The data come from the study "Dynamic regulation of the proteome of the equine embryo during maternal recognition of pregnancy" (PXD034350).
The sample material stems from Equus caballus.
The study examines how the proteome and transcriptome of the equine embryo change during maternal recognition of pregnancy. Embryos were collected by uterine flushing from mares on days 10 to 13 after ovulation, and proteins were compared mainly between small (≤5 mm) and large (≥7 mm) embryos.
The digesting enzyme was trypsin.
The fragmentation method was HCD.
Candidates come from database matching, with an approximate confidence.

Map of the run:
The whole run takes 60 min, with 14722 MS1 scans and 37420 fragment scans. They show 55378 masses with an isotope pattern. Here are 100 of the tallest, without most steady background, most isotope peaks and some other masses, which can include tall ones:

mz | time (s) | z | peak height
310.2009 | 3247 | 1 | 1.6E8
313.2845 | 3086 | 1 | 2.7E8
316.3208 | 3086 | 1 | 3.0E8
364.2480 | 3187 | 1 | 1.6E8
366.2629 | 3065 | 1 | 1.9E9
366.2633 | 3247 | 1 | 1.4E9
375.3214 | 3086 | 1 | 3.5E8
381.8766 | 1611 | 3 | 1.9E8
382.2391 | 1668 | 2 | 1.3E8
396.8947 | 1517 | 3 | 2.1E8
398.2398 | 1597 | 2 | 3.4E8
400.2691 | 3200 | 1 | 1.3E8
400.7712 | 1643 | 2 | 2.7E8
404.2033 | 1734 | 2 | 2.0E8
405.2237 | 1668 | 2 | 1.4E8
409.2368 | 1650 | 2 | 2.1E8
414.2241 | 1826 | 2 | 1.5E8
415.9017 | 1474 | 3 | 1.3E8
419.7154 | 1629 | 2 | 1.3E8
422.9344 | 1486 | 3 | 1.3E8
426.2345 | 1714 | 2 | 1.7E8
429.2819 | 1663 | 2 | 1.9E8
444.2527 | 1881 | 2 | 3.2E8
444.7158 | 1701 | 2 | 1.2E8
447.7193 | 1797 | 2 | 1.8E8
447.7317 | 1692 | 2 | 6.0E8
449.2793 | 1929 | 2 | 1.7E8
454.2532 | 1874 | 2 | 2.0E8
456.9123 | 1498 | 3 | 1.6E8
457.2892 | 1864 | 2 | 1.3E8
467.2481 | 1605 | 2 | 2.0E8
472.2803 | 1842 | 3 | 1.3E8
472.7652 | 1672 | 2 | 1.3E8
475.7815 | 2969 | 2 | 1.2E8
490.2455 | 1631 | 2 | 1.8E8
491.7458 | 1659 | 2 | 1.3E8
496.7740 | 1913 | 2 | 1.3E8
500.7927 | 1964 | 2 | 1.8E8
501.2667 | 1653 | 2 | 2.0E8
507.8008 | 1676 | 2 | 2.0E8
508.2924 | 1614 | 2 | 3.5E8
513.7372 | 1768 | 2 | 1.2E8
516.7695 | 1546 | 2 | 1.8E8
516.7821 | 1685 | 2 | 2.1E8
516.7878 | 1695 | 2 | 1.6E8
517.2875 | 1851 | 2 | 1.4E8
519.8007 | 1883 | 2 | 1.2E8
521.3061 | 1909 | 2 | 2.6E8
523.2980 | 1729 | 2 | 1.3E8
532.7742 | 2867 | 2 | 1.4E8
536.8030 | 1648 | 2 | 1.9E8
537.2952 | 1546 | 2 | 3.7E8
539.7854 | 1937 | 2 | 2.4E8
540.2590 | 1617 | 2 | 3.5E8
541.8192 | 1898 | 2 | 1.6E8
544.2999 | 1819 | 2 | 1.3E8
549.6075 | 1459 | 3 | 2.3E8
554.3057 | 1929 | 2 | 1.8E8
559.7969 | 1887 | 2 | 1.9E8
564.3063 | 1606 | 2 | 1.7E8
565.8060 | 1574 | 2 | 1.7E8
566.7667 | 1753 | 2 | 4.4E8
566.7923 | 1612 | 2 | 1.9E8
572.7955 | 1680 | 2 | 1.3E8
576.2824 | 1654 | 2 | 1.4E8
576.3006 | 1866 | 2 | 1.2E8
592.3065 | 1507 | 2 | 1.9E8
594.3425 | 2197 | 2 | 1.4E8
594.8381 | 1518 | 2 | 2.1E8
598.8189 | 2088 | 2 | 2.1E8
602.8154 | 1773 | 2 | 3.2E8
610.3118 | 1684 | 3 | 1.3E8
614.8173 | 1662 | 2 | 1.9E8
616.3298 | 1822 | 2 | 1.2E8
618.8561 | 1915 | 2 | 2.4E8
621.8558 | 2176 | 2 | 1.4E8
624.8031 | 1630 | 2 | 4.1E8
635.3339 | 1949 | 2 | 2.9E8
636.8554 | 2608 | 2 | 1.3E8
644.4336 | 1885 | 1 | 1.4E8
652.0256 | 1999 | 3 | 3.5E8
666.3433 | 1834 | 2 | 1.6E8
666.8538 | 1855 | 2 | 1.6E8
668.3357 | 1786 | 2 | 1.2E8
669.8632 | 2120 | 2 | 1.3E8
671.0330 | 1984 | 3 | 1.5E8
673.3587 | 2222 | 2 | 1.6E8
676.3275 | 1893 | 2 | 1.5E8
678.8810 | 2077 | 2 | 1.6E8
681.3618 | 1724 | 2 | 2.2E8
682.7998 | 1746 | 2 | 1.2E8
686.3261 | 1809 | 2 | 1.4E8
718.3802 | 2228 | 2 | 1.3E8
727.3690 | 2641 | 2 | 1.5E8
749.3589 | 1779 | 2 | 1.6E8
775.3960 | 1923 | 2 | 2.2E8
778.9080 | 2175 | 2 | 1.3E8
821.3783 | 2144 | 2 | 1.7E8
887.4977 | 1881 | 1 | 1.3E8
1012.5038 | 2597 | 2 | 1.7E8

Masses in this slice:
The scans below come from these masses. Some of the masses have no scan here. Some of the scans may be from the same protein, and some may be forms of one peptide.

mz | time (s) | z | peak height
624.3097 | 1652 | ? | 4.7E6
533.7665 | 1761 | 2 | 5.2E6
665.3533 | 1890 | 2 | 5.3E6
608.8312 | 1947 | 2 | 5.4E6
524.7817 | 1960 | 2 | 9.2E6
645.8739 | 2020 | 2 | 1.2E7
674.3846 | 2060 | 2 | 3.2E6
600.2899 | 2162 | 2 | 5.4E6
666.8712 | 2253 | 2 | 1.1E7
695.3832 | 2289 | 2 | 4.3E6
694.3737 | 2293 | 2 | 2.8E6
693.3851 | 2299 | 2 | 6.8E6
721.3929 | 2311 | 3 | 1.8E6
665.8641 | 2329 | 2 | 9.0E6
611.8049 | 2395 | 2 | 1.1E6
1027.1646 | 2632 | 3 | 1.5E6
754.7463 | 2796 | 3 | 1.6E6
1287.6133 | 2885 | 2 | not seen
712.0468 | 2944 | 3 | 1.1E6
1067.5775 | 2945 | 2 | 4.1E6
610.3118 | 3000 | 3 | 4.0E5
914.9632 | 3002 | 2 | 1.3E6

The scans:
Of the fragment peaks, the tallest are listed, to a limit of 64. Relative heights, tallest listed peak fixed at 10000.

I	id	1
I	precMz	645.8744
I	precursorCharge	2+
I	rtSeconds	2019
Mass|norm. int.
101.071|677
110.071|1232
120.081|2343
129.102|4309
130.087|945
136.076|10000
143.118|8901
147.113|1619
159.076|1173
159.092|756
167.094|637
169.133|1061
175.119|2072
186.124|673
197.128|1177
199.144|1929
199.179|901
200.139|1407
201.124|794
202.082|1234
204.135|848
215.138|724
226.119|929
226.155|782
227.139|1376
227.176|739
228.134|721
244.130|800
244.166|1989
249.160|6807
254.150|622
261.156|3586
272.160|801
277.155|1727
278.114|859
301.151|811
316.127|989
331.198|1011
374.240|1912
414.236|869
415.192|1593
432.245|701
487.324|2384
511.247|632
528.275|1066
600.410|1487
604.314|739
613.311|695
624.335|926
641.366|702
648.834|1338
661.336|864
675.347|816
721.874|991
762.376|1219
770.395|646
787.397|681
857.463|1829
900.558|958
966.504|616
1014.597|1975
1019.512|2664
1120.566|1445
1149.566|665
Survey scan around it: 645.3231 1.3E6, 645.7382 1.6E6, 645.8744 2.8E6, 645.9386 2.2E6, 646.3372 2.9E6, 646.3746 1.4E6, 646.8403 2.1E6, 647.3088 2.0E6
Assignments: 147.11 -> y1, 261.16 -> y2, 374.24 -> y3, 487.32 -> y4, 600.41 -> y5, 900.56 -> y8, 1014.60 -> y9, 277.16 -> b2, 129.10 -> y1-H2O, 130.09 -> y1-NH3, 244.13 -> y2-NH3, 787.40 -> b7-NH3, 249.16 -> a2, 301.15 -> internal SNV, 316.13 -> internal NSN, 414.24 -> internal SNVI, 415.19 -> internal NSNV, 136.08 -> Y immonium
Proposed peptide: LYNSNVILINK
Confidence: 0.99
Source protein: Bile acid-CoA:amino acid N-acyltransferase (BAAT, F7CVD9)

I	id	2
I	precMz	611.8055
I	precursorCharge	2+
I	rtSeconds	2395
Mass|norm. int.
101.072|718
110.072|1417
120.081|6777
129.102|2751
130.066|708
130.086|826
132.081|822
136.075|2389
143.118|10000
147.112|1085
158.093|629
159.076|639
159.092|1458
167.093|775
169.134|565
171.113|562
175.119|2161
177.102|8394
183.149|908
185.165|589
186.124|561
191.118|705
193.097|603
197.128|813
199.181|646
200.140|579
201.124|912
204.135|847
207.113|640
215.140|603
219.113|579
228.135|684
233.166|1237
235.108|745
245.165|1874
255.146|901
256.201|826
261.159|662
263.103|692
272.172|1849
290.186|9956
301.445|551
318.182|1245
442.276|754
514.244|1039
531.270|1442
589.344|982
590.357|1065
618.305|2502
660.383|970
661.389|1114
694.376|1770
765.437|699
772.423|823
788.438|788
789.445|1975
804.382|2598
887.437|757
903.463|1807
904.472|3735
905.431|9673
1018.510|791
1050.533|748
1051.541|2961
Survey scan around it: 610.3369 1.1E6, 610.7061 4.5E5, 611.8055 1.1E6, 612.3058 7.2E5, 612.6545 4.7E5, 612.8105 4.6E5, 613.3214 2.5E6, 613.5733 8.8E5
Assignments: 175.12 -> y1, 531.27 -> y4, 618.31 -> y5, 804.38 -> y6, 905.43 -> y7, 1018.51 -> y8, 318.18 -> b2, 158.09 -> y1-NH3, 514.24 -> y4-NH3, 177.10 -> a1, 290.19 -> a2, 169.13 -> internal PV-CO, 197.13 -> internal PV, 215.14 -> internal IT, 120.08 -> F immonium, 159.09 -> W immonium
Proposed peptide: [+57.0215]-FITWSPVC[+57.0215]R
Confidence: 0.80
Source protein: Uncharacterized protein (A0A3Q2I4Y7), if the peptide is right

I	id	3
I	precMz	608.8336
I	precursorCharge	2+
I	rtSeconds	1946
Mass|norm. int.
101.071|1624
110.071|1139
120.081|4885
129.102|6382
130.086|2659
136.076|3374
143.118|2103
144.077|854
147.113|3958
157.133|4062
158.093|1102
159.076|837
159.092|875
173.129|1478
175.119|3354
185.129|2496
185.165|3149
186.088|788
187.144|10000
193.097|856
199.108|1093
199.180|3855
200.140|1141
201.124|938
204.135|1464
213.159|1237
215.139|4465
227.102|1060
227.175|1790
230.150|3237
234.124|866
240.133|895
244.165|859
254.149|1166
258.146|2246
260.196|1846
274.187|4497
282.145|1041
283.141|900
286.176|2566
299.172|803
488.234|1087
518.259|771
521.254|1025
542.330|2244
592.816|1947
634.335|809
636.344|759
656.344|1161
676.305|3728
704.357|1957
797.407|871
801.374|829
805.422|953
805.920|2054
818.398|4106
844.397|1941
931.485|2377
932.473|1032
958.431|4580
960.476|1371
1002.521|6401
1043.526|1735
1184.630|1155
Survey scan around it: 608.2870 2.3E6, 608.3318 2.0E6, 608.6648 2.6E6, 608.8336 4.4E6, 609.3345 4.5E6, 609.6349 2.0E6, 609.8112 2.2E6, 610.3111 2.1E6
Assignments: 175.12 -> y1, 274.19 -> y2, 518.26 -> y4, 704.36 -> y6, 818.40 -> y7, 931.49 -> y8, 1002.52 -> y9, 215.14 -> b2, 286.18 -> b3, 158.09 -> y1-NH3, 801.37 -> y7-NH3, 187.14 -> a2, 299.17 -> internal ALN
Proposed peptide: TIALNSVEDVR
Confidence: 0.90
Source protein: Mitochondrial import inner membrane translocase subunit TIM50 (TIMM50, A0A9L0SUN6)

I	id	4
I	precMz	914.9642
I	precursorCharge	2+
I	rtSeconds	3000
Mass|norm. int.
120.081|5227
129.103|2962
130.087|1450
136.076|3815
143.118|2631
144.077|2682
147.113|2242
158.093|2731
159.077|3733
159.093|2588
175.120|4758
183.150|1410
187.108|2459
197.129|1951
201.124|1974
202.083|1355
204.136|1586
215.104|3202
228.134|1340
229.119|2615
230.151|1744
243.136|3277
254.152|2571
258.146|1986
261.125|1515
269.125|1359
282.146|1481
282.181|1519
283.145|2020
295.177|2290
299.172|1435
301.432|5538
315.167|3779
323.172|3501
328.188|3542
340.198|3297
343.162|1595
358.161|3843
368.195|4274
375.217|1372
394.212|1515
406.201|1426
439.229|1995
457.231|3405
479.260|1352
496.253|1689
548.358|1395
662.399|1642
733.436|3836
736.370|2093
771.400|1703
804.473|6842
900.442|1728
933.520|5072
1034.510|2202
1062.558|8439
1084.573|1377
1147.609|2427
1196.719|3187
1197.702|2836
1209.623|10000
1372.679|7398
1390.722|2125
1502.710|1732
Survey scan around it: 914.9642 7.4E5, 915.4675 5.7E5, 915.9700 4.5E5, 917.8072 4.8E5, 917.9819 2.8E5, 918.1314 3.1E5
Assignments: 175.12 -> y1, 548.36 -> y4, 662.40 -> y5, 733.44 -> y6, 804.47 -> y7, 933.52 -> y8, 1062.56 -> y9, 1209.62 -> y10, 1372.68 -> y11, 215.10 -> b2, 328.19 -> b3, 457.23 -> b4, 158.09 -> y1-NH3, 187.11 -> a2, 201.12 -> internal DL-CO, 229.12 -> internal DL, 243.14 -> internal LE, 358.16 -> internal DLE, 406.20 -> internal LEY, 120.08 -> F immonium, 136.08 -> Y immonium
Proposed peptide: VDLEYFEEAANFLLR
Confidence: 0.90
Source protein: Bile acid-CoA:amino acid N-acyltransferase (BAAT, F7CVD9)

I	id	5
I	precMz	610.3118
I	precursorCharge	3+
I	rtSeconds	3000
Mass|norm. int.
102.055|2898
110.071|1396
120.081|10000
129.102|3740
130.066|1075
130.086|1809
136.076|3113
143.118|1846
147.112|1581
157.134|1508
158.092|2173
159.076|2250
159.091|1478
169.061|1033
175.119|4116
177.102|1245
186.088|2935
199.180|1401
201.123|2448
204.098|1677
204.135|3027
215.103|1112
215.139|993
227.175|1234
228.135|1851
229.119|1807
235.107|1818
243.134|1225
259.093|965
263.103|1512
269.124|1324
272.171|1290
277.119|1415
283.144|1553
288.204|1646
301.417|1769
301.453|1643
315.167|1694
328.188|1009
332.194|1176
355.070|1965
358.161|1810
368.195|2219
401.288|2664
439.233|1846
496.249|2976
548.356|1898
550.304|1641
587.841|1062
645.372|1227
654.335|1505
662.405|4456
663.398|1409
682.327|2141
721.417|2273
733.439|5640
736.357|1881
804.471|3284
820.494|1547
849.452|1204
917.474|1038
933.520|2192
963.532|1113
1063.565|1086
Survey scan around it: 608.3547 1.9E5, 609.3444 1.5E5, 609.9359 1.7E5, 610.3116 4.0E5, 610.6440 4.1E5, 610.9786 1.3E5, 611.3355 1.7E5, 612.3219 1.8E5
The same neutral mass as scan 4, at another charge and at about the same time. Recurring here: scan 4's b2, b3, y1, y4, y5, y6, y7 and y8.
Assignments: 175.12 -> y1, 288.20 -> y2, 401.29 -> y3, 548.36 -> y4, 662.41 -> y5, 733.44 -> y6, 804.47 -> y7, 933.52 -> y8, 215.10 -> b2, 328.19 -> b3, 158.09 -> y1-NH3, 645.37 -> y5-NH3, 358.16 -> internal DLE, 102.06 -> E immonium, 120.08 -> F immonium, 136.08 -> Y immonium
Proposed peptide: VDLEYFEEAANFLLR
Confidence: 0.90
Source protein: Bile acid-CoA:amino acid N-acyltransferase (BAAT, F7CVD9)

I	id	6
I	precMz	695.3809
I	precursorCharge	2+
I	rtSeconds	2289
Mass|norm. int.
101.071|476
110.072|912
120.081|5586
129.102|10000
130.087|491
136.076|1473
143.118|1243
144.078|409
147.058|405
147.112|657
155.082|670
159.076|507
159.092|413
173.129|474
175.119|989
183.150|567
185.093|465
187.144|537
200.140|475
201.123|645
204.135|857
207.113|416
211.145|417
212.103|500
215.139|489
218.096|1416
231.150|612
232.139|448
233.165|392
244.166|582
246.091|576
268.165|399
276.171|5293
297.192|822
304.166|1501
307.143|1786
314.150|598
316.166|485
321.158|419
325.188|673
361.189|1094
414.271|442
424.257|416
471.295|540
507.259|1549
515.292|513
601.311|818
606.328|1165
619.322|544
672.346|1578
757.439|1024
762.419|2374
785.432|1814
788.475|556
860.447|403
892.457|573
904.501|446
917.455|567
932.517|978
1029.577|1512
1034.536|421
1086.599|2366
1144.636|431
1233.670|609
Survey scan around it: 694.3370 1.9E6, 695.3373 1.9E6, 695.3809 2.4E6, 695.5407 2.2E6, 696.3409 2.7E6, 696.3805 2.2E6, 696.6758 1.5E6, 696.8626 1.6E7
Assignments: 147.11 -> y1, 307.14 -> y2, 507.26 -> y4, 606.33 -> y5, 762.42 -> y7, 932.52 -> y9, 1029.58 -> y10, 515.29 -> y10(2+), 1086.60 -> y11, 1233.67 -> y12, 304.17 -> b2, 361.19 -> b3, 130.09 -> y1-NH3, 129.10 -> a1, 276.17 -> a2, 155.08 -> internal GP, 173.13 -> internal SI-CO, 201.12 -> internal SI, 212.10 -> internal GPG, 268.17 -> internal PGI, 325.19 -> internal GPGI, 424.26 -> internal PGIGV, 120.08 -> F immonium
Proposed peptide: [+57.0215]-VFGPGIGVVSIC[+57.0215]K
Confidence: 0.85
Source protein: Bile acid-CoA:amino acid N-acyltransferase (BAAT, F7CVD9)

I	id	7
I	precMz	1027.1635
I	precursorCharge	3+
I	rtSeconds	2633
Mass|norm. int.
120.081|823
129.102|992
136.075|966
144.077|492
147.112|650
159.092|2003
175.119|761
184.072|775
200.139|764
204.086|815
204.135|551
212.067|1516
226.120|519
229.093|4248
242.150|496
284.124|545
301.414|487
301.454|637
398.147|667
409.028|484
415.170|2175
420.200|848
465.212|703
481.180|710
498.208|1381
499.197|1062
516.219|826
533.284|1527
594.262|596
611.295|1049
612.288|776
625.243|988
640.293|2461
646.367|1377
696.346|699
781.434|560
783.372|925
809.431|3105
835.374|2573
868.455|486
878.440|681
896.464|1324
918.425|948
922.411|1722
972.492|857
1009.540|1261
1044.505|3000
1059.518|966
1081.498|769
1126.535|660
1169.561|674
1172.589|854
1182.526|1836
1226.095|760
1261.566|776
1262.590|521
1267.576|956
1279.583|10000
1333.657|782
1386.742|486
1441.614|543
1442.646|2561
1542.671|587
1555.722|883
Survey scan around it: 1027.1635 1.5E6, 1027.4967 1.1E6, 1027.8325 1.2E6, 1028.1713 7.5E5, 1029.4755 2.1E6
Assignments: 147.11 -> y1, 465.21 -> y4, 625.24 -> y5, 835.37 -> y7, 922.41 -> y8, 1182.53 -> y10, 1279.58 -> y11, 640.29 -> y11(2+), 1442.65 -> y12, 1555.72 -> y13, 1044.51 -> y19(2+), 1169.56 -> y21(2+), 1226.10 -> y22(2+), 229.09 -> b2, 415.17 -> b3, 516.22 -> b4, 129.10 -> y1-H2O, 1261.57 -> y11-H2O, 212.07 -> b2-NH3, 398.15 -> b3-NH3, 498.21 -> b4-H2O, 499.20 -> b4-NH3, 611.30 -> b5-H2O, 226.12 -> internal PGA, 420.20 -> internal PGAGH, 533.28 -> internal PGAGHL, 136.08 -> Y immonium, 159.09 -> W immonium
Proposed peptide: NNWTLLSYPGAGHLIYPPYSPLC[+57.0215]C[+57.0215]ASK
Confidence: 0.99
Source protein: Bile acid-CoA:amino acid N-acyltransferase (BAAT, F7CVD9)

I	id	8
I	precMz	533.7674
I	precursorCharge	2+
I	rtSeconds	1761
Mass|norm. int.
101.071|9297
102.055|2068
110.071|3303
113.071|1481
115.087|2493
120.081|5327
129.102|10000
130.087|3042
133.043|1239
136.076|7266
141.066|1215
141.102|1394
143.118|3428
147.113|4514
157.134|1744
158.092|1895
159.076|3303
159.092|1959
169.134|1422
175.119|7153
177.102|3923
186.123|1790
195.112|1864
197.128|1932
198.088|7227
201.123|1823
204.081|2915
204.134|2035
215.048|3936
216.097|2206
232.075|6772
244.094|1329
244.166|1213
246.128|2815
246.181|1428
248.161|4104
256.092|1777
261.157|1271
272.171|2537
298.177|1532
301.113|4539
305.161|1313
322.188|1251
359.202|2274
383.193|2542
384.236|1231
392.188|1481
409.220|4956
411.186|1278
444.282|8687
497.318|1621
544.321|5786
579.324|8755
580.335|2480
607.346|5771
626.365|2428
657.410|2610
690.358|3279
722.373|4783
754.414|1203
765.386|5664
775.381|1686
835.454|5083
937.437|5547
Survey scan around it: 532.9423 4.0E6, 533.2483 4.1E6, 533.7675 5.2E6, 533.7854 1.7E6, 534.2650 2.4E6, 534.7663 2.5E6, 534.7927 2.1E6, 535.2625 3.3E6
Assignments: 147.11 -> y1, 248.16 -> y2, 444.28 -> y4, 607.35 -> y5, 722.37 -> y6, 835.45 -> y7, 232.08 -> b2, 129.10 -> y1-H2O, 130.09 -> y1-NH3, 204.08 -> a2, 298.18 -> internal PVT, 133.04 -> C(cam) immonium, 136.08 -> Y immonium
Proposed peptide: AC[+57.0215]LDYPVTK
Confidence: 0.99
Source protein: PTTG1 interacting protein (A0A9L0SP47)

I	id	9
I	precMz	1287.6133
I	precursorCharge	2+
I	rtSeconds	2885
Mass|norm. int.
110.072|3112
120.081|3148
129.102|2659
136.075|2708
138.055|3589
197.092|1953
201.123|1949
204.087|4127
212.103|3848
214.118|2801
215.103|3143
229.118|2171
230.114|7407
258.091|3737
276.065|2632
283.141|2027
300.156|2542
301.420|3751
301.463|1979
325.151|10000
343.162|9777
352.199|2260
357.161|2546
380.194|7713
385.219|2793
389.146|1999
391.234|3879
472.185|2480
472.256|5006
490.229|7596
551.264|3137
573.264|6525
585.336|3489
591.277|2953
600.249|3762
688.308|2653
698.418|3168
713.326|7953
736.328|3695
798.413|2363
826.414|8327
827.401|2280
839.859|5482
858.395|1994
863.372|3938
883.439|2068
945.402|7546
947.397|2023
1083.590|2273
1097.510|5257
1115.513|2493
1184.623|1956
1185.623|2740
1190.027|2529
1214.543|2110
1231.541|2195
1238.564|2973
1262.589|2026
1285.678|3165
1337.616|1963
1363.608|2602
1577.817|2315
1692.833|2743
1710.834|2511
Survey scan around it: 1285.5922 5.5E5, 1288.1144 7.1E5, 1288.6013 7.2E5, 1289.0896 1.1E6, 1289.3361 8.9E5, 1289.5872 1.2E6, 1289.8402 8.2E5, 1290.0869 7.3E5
Assignments: 385.22 -> y3, 472.26 -> y4, 585.34 -> y5, 698.42 -> y6, 1083.59 -> y9, 1184.62 -> y10, 1285.68 -> y11, 215.10 -> b2, 343.16 -> b3, 490.23 -> b4, 591.28 -> b5, 1214.54 -> b20(2+), 129.10 -> y1-H2O, 197.09 -> b2-H2O, 325.15 -> b3-H2O, 573.26 -> b5-H2O, 736.33 -> b6-H2O, 110.07 -> H immonium, 120.08 -> F immonium, 136.08 -> Y immonium, 1185.62 -> y10 iso1
Proposed peptide: [+42.0106]-ATQFTYEDYQTTAQWLLSHTK
Confidence: 0.99
Source protein: Purine nucleoside phosphorylase (LOC100072592, F6XLG0)

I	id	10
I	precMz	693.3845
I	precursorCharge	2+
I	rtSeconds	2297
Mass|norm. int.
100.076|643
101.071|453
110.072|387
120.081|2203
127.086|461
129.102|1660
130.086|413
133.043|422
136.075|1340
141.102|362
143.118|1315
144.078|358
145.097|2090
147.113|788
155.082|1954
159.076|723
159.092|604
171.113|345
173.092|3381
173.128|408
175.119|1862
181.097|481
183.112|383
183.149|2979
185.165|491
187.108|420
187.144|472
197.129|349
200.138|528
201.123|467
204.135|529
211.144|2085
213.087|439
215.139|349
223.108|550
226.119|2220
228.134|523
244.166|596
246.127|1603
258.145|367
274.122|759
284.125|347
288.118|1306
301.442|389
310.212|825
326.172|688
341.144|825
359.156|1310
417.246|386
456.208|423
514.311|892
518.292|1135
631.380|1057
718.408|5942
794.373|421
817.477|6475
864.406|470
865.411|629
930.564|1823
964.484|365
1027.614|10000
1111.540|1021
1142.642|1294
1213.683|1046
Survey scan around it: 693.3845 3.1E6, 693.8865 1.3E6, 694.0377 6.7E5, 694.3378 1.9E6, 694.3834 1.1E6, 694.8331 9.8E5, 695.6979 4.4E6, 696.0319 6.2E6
Assignments: 175.12 -> y1, 417.25 -> y3, 518.29 -> y4, 631.38 -> y5, 718.41 -> y6, 817.48 -> y7, 930.56 -> y8, 1027.61 -> y9, 514.31 -> y9(2+), 1142.64 -> y10, 1213.68 -> y11, 173.09 -> b2, 359.16 -> b4, 456.21 -> b5, 155.08 -> b2-H2O, 226.12 -> b3-H2O, 341.14 -> b4-H2O, 145.10 -> a2, 173.13 -> internal SL-CO, 183.11 -> internal SL-H2O, 183.15 -> internal PI-CO, 187.11 -> internal VS, 187.14 -> internal LT-CO, 197.13 -> internal LT-H2O, 201.12 -> internal SL, 211.14 -> internal PI, 213.09 -> internal DP, 215.14 -> internal LT, 284.13 -> internal ADP, 288.12 -> internal TAD, 310.21 -> internal PIV, 326.17 -> internal DPI
Proposed peptide: ATADPIVSLTLER
Confidence: 0.99
Source protein: Bile acid-CoA:amino acid N-acyltransferase (BAAT, F7CVD9)

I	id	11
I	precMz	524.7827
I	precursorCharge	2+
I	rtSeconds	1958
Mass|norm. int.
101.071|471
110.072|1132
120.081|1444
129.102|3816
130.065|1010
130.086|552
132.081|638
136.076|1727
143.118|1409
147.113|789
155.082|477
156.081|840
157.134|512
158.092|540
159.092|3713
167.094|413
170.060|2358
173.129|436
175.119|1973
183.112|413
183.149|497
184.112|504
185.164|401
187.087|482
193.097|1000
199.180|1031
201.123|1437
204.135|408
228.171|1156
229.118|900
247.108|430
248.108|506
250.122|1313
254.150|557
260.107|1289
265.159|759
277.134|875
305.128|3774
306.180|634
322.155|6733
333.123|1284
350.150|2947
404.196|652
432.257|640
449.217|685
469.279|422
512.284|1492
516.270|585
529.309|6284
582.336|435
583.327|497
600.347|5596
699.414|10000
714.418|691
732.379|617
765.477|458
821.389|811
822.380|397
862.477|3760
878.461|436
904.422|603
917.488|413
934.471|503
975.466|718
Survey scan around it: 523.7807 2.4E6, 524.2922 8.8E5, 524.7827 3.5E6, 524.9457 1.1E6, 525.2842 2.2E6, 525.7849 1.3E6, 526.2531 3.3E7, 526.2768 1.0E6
Assignments: 175.12 -> y1, 432.26 -> y4, 529.31 -> y5, 265.16 -> y5(2+), 600.35 -> y6, 699.41 -> y7, 862.48 -> y8, 350.15 -> b2, 449.22 -> b3, 158.09 -> y1-NH3, 512.28 -> y5-NH3, 582.34 -> y6-H2O, 322.16 -> a2, 516.27 -> precursor-NH3(2+), 155.08 -> internal PG, 173.13 -> internal VT-CO, 183.11 -> internal VT-H2O, 201.12 -> internal VT, 254.15 -> internal PGV, 136.08 -> Y immonium, 159.09 -> W immonium
Proposed peptide: WYVAPGVTR
Confidence: 0.99
Source protein: Bile acid-CoA:amino acid N-acyltransferase (BAAT, F7CVD9)

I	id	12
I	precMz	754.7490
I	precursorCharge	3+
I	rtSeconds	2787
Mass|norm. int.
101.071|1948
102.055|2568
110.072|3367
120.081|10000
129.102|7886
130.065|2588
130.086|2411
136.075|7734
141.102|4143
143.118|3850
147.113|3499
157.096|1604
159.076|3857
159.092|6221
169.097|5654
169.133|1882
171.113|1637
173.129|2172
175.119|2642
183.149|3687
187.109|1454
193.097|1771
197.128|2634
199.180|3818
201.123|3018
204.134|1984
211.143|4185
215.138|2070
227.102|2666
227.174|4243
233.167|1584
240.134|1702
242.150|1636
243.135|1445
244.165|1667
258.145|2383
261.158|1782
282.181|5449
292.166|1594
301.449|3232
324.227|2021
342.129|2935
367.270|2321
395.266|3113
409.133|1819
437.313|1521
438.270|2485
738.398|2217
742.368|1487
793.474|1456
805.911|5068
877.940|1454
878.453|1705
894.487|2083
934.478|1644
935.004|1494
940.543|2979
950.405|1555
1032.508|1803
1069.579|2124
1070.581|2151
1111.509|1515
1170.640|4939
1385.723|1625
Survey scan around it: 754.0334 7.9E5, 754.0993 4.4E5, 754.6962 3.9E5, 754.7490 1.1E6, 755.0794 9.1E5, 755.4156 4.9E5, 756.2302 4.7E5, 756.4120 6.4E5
Assignments: 147.11 -> y1, 438.27 -> y3, 793.47 -> y6, 940.54 -> y7, 1069.58 -> y8, 1170.64 -> y9, 805.91 -> y13(2+), 877.94 -> y15(2+), 934.48 -> y16(2+), 169.10 -> b2, 282.18 -> b3, 395.27 -> b4, 129.10 -> y1-H2O, 130.09 -> y1-NH3, 141.10 -> a2, 367.27 -> a4, 240.13 -> internal LGS-H2O, 258.15 -> internal LGS, 324.23 -> internal PII, 342.13 -> internal PED, 437.31 -> internal PIIL, 102.06 -> E immonium, 120.08 -> F immonium, 136.08 -> Y immonium, 1070.58 -> y8 iso1
Proposed peptide: APIILGSPEDVTEFLELYKK
Confidence: 0.99
Source protein: Fructose-1,6-bisphosphatase 1 (FBP1, A0A3Q2H071)

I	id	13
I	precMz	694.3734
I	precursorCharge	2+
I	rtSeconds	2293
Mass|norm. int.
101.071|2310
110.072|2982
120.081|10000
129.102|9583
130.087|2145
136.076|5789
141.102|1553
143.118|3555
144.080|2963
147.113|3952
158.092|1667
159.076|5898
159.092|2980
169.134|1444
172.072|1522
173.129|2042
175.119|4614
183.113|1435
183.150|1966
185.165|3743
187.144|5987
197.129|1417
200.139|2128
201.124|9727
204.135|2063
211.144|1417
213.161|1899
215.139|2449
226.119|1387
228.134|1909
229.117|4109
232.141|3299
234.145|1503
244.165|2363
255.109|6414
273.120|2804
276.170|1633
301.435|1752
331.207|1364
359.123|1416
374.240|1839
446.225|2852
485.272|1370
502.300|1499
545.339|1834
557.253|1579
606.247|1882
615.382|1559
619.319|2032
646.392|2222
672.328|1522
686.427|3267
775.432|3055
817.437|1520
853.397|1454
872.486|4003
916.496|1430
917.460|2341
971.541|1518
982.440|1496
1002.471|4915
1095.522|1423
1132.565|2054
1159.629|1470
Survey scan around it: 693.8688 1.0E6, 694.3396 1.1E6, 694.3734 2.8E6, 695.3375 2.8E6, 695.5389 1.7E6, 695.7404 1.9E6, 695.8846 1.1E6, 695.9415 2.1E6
Assignments: 147.11 -> y1, 374.24 -> y3, 502.30 -> y4, 615.38 -> y5, 686.43 -> y6, 872.49 -> y7, 971.54 -> y8, 1159.63 -> y10, 229.12 -> b2, 129.10 -> y1-H2O, 130.09 -> y1-NH3, 485.27 -> y4-NH3, 201.12 -> a2, 101.07 -> Q immonium
Proposed peptide: DLSTVE[+57.0215]ALQNLK
Confidence: 0.90
Source protein: Acidic leucine-rich nuclear phosphoprotein 32 family member (LOC111772300, A0A9L0S1G9)

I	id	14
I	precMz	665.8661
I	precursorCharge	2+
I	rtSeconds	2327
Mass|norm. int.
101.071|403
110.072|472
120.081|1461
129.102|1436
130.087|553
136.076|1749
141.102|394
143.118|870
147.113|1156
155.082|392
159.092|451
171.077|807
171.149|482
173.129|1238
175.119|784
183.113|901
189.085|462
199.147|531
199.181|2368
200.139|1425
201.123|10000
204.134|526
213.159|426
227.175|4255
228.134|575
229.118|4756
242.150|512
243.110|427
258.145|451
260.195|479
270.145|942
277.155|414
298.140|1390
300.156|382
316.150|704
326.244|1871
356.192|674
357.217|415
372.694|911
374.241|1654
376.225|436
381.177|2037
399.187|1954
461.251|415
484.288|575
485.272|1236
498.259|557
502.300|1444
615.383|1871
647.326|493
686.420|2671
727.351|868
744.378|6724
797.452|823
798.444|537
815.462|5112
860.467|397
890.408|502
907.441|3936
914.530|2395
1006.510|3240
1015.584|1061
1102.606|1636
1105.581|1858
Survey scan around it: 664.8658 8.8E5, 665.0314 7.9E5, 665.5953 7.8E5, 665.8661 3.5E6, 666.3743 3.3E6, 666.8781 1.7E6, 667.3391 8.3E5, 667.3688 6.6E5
Compared with scan 13, this peptide measures about 57.01 Da lighter. The peaks in common include scan 13's b2, y1, y3, y4, y5 and y6. Moved by the same mass: scan 13's y7 to 815.46, y8 to 914.53, y10 to 1102.61.
Assignments: 147.11 -> y1, 260.20 -> y2, 374.24 -> y3, 502.30 -> y4, 615.38 -> y5, 686.42 -> y6, 815.46 -> y7, 914.53 -> y8, 1015.58 -> y9, 1102.61 -> y10, 229.12 -> b2, 316.15 -> b3, 129.10 -> y1-H2O, 130.09 -> y1-NH3, 357.22 -> y3-NH3, 484.29 -> y4-H2O, 485.27 -> y4-NH3, 797.45 -> y7-H2O, 798.44 -> y7-NH3, 298.14 -> b3-H2O, 399.19 -> b4-H2O, 498.26 -> b5-H2O, 201.12 -> a2, 171.08 -> internal ST-H2O, 189.09 -> internal ST, 200.14 -> internal NL-CO, 228.13 -> internal NL, 242.15 -> internal LQ, 243.11 -> internal QN, 300.16 -> internal VEA, 356.19 -> internal LQN, 101.07 -> Q immonium
Proposed peptide: DLSTVEALQNLK
Confidence: 0.99
Source protein: Acidic leucine-rich nuclear phosphoprotein 32 family member (LOC111772300, A0A9L0S1G9)

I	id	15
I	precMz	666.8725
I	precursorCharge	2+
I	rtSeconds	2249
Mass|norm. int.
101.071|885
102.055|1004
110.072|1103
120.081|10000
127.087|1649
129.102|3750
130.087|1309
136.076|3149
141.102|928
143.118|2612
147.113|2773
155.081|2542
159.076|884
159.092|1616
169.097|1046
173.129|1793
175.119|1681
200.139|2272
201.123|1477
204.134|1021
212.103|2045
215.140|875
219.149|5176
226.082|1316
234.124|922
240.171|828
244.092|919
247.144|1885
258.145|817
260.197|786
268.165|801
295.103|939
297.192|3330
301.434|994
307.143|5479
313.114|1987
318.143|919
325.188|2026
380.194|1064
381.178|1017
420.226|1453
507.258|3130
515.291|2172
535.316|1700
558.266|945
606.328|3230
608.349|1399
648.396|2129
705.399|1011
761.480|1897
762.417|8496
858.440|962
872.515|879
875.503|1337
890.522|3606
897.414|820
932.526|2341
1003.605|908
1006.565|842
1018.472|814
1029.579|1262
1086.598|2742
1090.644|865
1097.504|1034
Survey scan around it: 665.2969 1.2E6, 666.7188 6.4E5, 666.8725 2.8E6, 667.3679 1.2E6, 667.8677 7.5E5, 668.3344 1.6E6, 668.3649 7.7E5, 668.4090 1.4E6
Against scan 6, the neutral mass is about 57.02 Da lighter. Recurring here: scan 6's y2, y4, y5, y7, y9, y10, y10(2+) and y11. Moved by the same mass: that scan's b2 to 247.14.
Assignments: 147.11 -> y1, 307.14 -> y2, 420.23 -> y3, 507.26 -> y4, 606.33 -> y5, 705.40 -> y6, 762.42 -> y7, 875.50 -> y8, 932.53 -> y9, 1029.58 -> y10, 515.29 -> y10(2+), 1086.60 -> y11, 247.14 -> b2, 129.10 -> y1-H2O, 130.09 -> y1-NH3, 219.15 -> a2, 127.09 -> internal GP-CO, 155.08 -> internal GP, 173.13 -> internal SI-CO, 201.12 -> internal SI, 212.10 -> internal GPG, 268.17 -> internal PGI, 325.19 -> internal GPGI, 120.08 -> F immonium
Proposed peptide: VFGPGIGVVSIC[+57.0215]K
Confidence: 0.99
Source protein: Bile acid-CoA:amino acid N-acyltransferase (BAAT, F7CVD9)
Apparently also in the isolation window: ENSIEILSSTIK (2+, m/z 667.37): 244.09 -> b2, 260.20 -> y2, 648.40 -> y6, 761.48 -> y7, 890.52 -> y8, 1003.61 -> y9

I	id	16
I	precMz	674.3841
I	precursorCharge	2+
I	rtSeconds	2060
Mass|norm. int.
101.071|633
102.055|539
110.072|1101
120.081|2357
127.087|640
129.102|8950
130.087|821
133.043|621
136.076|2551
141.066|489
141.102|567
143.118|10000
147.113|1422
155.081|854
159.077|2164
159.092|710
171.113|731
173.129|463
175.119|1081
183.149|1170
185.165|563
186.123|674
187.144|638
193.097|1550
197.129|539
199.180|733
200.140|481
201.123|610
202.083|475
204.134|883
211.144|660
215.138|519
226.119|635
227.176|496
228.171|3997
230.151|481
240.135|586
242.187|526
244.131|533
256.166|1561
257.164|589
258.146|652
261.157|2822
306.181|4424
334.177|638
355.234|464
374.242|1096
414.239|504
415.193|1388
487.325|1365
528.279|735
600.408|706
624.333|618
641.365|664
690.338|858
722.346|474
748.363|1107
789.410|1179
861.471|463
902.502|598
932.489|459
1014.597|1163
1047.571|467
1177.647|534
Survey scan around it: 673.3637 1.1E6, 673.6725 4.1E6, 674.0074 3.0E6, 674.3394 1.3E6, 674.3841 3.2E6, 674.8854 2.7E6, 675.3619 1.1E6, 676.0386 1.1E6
Against scan 1, this peptide measures about 57.02 Da heavier. Shared peaks include that scan's y1, y2, y3, y4, y5 and y9. Moved by the same mass: that scan's b2 to 334.18.
Assignments: 147.11 -> y1, 261.16 -> y2, 374.24 -> y3, 487.33 -> y4, 600.41 -> y5, 1014.60 -> y9, 1177.65 -> y10, 171.11 -> b1, 334.18 -> b2, 748.36 -> b6, 129.10 -> y1-H2O, 130.09 -> y1-NH3, 244.13 -> y2-NH3, 143.12 -> a1, 306.18 -> a2, 415.19 -> internal NSNV, 136.08 -> Y immonium
Proposed peptide: [+57.0215]-LYNSNVILINK
Confidence: 0.90
Source protein: Bile acid-CoA:amino acid N-acyltransferase (BAAT, F7CVD9)

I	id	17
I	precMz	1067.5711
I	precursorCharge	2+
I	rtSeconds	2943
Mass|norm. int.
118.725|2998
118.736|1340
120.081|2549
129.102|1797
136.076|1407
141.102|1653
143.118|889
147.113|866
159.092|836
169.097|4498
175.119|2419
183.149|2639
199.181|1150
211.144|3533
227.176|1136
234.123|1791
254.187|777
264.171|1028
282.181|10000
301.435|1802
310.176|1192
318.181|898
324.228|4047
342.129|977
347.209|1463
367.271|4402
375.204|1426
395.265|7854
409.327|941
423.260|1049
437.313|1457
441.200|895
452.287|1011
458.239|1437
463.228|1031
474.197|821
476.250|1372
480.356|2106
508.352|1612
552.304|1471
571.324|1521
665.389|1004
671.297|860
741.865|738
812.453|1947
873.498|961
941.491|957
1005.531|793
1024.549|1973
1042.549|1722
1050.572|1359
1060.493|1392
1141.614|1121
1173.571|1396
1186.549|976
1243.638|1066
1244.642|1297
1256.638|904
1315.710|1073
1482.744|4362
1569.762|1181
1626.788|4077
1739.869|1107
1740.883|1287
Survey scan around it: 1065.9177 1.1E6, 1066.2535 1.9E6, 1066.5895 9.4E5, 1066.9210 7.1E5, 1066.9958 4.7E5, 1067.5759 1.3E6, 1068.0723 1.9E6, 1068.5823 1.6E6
Against scan 12, this peptide measures about 128.10 Da lighter. Shared peaks include scan 12's b2, b3, b4 and y1. Moved by the same mass: that scan's y3 to 310.18 (y2 here), y6 to 665.39 (y5 here), y7 to 812.45 (y6 here), y8 to 941.49 (y7 here), y9 to 1042.55 (y8 here).
Assignments: 147.11 -> y1, 310.18 -> y2, 423.26 -> y3, 552.30 -> y4, 665.39 -> y5, 812.45 -> y6, 941.49 -> y7, 1042.55 -> y8, 1141.61 -> y9, 1256.64 -> y10, 1482.74 -> y12, 741.87 -> y12(2+), 1569.76 -> y13, 1626.79 -> y14, 1739.87 -> y15, 169.10 -> b2, 282.18 -> b3, 395.27 -> b4, 508.35 -> b5, 129.10 -> y1-H2O, 1024.55 -> y8-H2O, 264.17 -> b3-H2O, 141.10 -> a2, 254.19 -> a3, 367.27 -> a4, 480.36 -> a5, 183.15 -> internal PI-CO, 199.18 -> internal II-CO, 211.14 -> internal PI, 227.18 -> internal II, 324.23 -> internal PII, 342.13 -> internal PED, 437.31 -> internal PIIL, 441.20 -> internal PEDV, 120.08 -> F immonium, 136.08 -> Y immonium, 1740.88 -> y15 iso1
Proposed peptide: APIILGSPEDVTEFLELYK
Confidence: 0.99
Source protein: Fructose-1,6-bisphosphatase 1 (FBP1, A0A3Q2H071)

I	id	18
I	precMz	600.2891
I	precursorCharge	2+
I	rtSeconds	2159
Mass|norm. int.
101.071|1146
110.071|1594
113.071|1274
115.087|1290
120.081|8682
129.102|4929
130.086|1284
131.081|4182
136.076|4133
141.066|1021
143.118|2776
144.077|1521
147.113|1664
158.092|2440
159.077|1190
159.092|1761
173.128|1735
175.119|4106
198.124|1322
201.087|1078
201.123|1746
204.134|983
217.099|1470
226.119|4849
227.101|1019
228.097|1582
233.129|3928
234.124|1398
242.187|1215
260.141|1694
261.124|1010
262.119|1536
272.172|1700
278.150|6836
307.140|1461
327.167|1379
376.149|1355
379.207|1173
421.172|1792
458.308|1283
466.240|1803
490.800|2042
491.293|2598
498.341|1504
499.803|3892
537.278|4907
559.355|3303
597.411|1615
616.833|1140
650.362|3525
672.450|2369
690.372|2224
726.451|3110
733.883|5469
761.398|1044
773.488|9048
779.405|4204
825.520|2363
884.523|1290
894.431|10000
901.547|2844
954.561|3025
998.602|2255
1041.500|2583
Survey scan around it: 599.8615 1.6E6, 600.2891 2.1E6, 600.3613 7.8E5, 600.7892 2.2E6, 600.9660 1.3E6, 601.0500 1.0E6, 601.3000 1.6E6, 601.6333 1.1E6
Assignments: 175.12 -> y1, 379.21 -> y3, 466.24 -> y4, 537.28 -> y5, 650.36 -> y6, 779.41 -> y7, 894.43 -> y8, 1041.50 -> y9, 159.08 -> b1, 421.17 -> b3, 158.09 -> y1-NH3, 260.14 -> y5-H2O(2+), 761.40 -> y7-H2O, 131.08 -> a1, 278.15 -> a2, 120.08 -> F immonium
Proposed peptide: [+57.0215]-TFDEIASGFR
Confidence: 0.90
Source protein: Solute carrier family 2, facilitated glucose transporter member 1 (SLC2A1, A0A3Q2HV80)

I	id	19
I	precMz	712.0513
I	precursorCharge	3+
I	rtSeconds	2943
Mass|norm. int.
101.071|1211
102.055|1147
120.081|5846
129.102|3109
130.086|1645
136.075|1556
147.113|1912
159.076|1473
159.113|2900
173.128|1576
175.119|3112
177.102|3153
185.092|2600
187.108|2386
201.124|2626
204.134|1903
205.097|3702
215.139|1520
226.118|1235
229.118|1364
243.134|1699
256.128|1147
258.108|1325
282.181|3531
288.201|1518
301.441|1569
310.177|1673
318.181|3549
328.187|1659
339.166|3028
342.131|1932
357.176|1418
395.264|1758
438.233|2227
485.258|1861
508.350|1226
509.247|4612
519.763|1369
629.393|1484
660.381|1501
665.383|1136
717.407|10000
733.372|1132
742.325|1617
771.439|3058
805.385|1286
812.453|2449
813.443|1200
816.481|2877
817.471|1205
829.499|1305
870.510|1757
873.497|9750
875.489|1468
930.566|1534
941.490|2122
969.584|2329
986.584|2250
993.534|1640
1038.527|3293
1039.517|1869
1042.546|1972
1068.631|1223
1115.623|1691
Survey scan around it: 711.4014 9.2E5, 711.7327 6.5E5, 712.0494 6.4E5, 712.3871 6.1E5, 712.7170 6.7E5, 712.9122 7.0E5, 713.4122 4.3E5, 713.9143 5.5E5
Same neutral mass as scan 17, at another charge and at about the same time. Shared peaks include scan 17's b4, b5, y1, y2, y5, y6, y7 and y8.
Assignments: 147.11 -> y1, 310.18 -> y2, 665.38 -> y5, 812.45 -> y6, 941.49 -> y7, 1042.55 -> y8, 282.18 -> b3, 395.26 -> b4, 508.35 -> b5, 993.53 -> b10, 129.10 -> y1-H2O, 130.09 -> y1-NH3, 805.39 -> y14-NH3(2+), 342.13 -> internal PED, 102.06 -> E immonium, 120.08 -> F immonium, 136.08 -> Y immonium
Proposed peptide: APIILGSPEDVTEFLELYK
Confidence: 0.99
Source protein: Fructose-1,6-bisphosphatase 1 (FBP1, A0A3Q2H071)
Apparently also in the isolation window: GFLFGPSLAQELGVGC[+57.0215]VLIR (3+, m/z 711.72): 175.12 -> y1, 205.10 -> b2, 288.20 -> y2, 318.18 -> b3, 717.41 -> y6, 816.48 -> y7, 873.50 -> y8, 986.58 -> y9, 1115.62 -> y10

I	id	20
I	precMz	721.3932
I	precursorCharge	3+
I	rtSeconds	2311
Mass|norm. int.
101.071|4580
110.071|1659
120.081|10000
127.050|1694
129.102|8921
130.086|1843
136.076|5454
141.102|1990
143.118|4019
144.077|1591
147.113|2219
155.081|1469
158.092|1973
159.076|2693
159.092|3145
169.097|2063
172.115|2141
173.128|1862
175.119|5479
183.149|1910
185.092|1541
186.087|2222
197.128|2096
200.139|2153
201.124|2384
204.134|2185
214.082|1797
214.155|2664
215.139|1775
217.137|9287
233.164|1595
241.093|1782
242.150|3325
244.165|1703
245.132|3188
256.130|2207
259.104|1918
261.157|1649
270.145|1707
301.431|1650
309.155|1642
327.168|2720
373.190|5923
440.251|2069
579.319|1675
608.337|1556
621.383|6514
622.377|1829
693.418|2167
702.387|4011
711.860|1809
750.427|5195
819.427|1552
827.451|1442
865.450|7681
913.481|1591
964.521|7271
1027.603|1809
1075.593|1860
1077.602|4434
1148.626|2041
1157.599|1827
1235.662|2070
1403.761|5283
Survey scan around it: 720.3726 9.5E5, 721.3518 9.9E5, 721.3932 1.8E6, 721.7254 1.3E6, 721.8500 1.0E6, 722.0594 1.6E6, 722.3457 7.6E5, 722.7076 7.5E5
Assignments: 175.12 -> y1, 621.38 -> y5, 750.43 -> y6, 865.45 -> y7, 964.52 -> y8, 1077.60 -> y9, 1235.66 -> y11, 1403.76 -> y13, 702.39 -> y13(2+), 245.13 -> b2, 373.19 -> b3, 158.09 -> y1-NH3, 217.14 -> a2, 256.13 -> internal PAS, 270.15 -> internal ATP, 327.17 -> internal PASA, 440.25 -> internal PASAL, 101.07 -> Q immonium, 110.07 -> H immonium
Proposed peptide: MIQLTATPASALVDEPVHIR
Confidence: 0.99
Source protein: Bile acid-CoA:amino acid N-acyltransferase (BAAT, F7CVD9)

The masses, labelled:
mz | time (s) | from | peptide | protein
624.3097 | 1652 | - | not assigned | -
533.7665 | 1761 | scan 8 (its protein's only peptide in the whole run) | AC[+57.0215]LDYPVTK | PTTG1 interacting protein (A0A9L0SP47) (rests on one peptide)
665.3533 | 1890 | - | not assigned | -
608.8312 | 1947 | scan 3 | TIALNSVEDVR | TIMM50
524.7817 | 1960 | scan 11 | WYVAPGVTR | BAAT
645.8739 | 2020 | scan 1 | LYNSNVILINK | BAAT
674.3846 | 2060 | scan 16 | [+57.0215]-LYNSNVILINK | BAAT
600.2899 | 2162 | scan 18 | [+57.0215]-TFDEIASGFR | SLC2A1
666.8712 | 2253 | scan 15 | VFGPGIGVVSIC[+57.0215]K | BAAT
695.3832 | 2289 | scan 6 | [+57.0215]-VFGPGIGVVSIC[+57.0215]K | BAAT
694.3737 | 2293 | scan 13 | DLSTVE[+57.0215]ALQNLK | Acidic leucine-rich nuclear phosphoprotein 32 family member (A0A9L0S1G9)
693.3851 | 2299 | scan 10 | ATADPIVSLTLER | BAAT
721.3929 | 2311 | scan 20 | MIQLTATPASALVDEPVHIR | BAAT
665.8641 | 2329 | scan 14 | DLSTVEALQNLK | Acidic leucine-rich nuclear phosphoprotein 32 family member (A0A9L0S1G9)
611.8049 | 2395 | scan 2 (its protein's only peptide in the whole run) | [+57.0215]-FITWSPVC[+57.0215]R (uncertain) | Uncharacterized protein (A0A3Q2I4Y7), if the peptide is right (rests on one peptide)
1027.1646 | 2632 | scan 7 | NNWTLLSYPGAGHLIYPPYSPLC[+57.0215]C[+57.0215]ASK | BAAT
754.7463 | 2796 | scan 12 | APIILGSPEDVTEFLELYKK | FBP1
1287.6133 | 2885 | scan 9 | [+42.0106]-ATQFTYEDYQTTAQWLLSHTK | Purine nucleoside phosphorylase (F6XLG0)
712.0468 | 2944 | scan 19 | APIILGSPEDVTEFLELYK | FBP1
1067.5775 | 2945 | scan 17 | APIILGSPEDVTEFLELYK | FBP1
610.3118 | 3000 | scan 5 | VDLEYFEEAANFLLR | BAAT
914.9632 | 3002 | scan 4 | VDLEYFEEAANFLLR | BAAT

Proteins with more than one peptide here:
- Scans 1, 4, 5, 6, 7, 10, 11, 15, 16 and 20: 7 peptides of Bile acid-CoA:amino acid N-acyltransferase (BAAT, F7CVD9). These scans cover residues 49-68, 155-187, 254-268, 272-284 and 399-425 of its 469 residues.
- Scans 12, 17 and 19: 2 peptides of Fructose-1,6-bisphosphatase 1 (FBP1, A0A3Q2H071). These scans cover residues 360-379 of its 383 residues.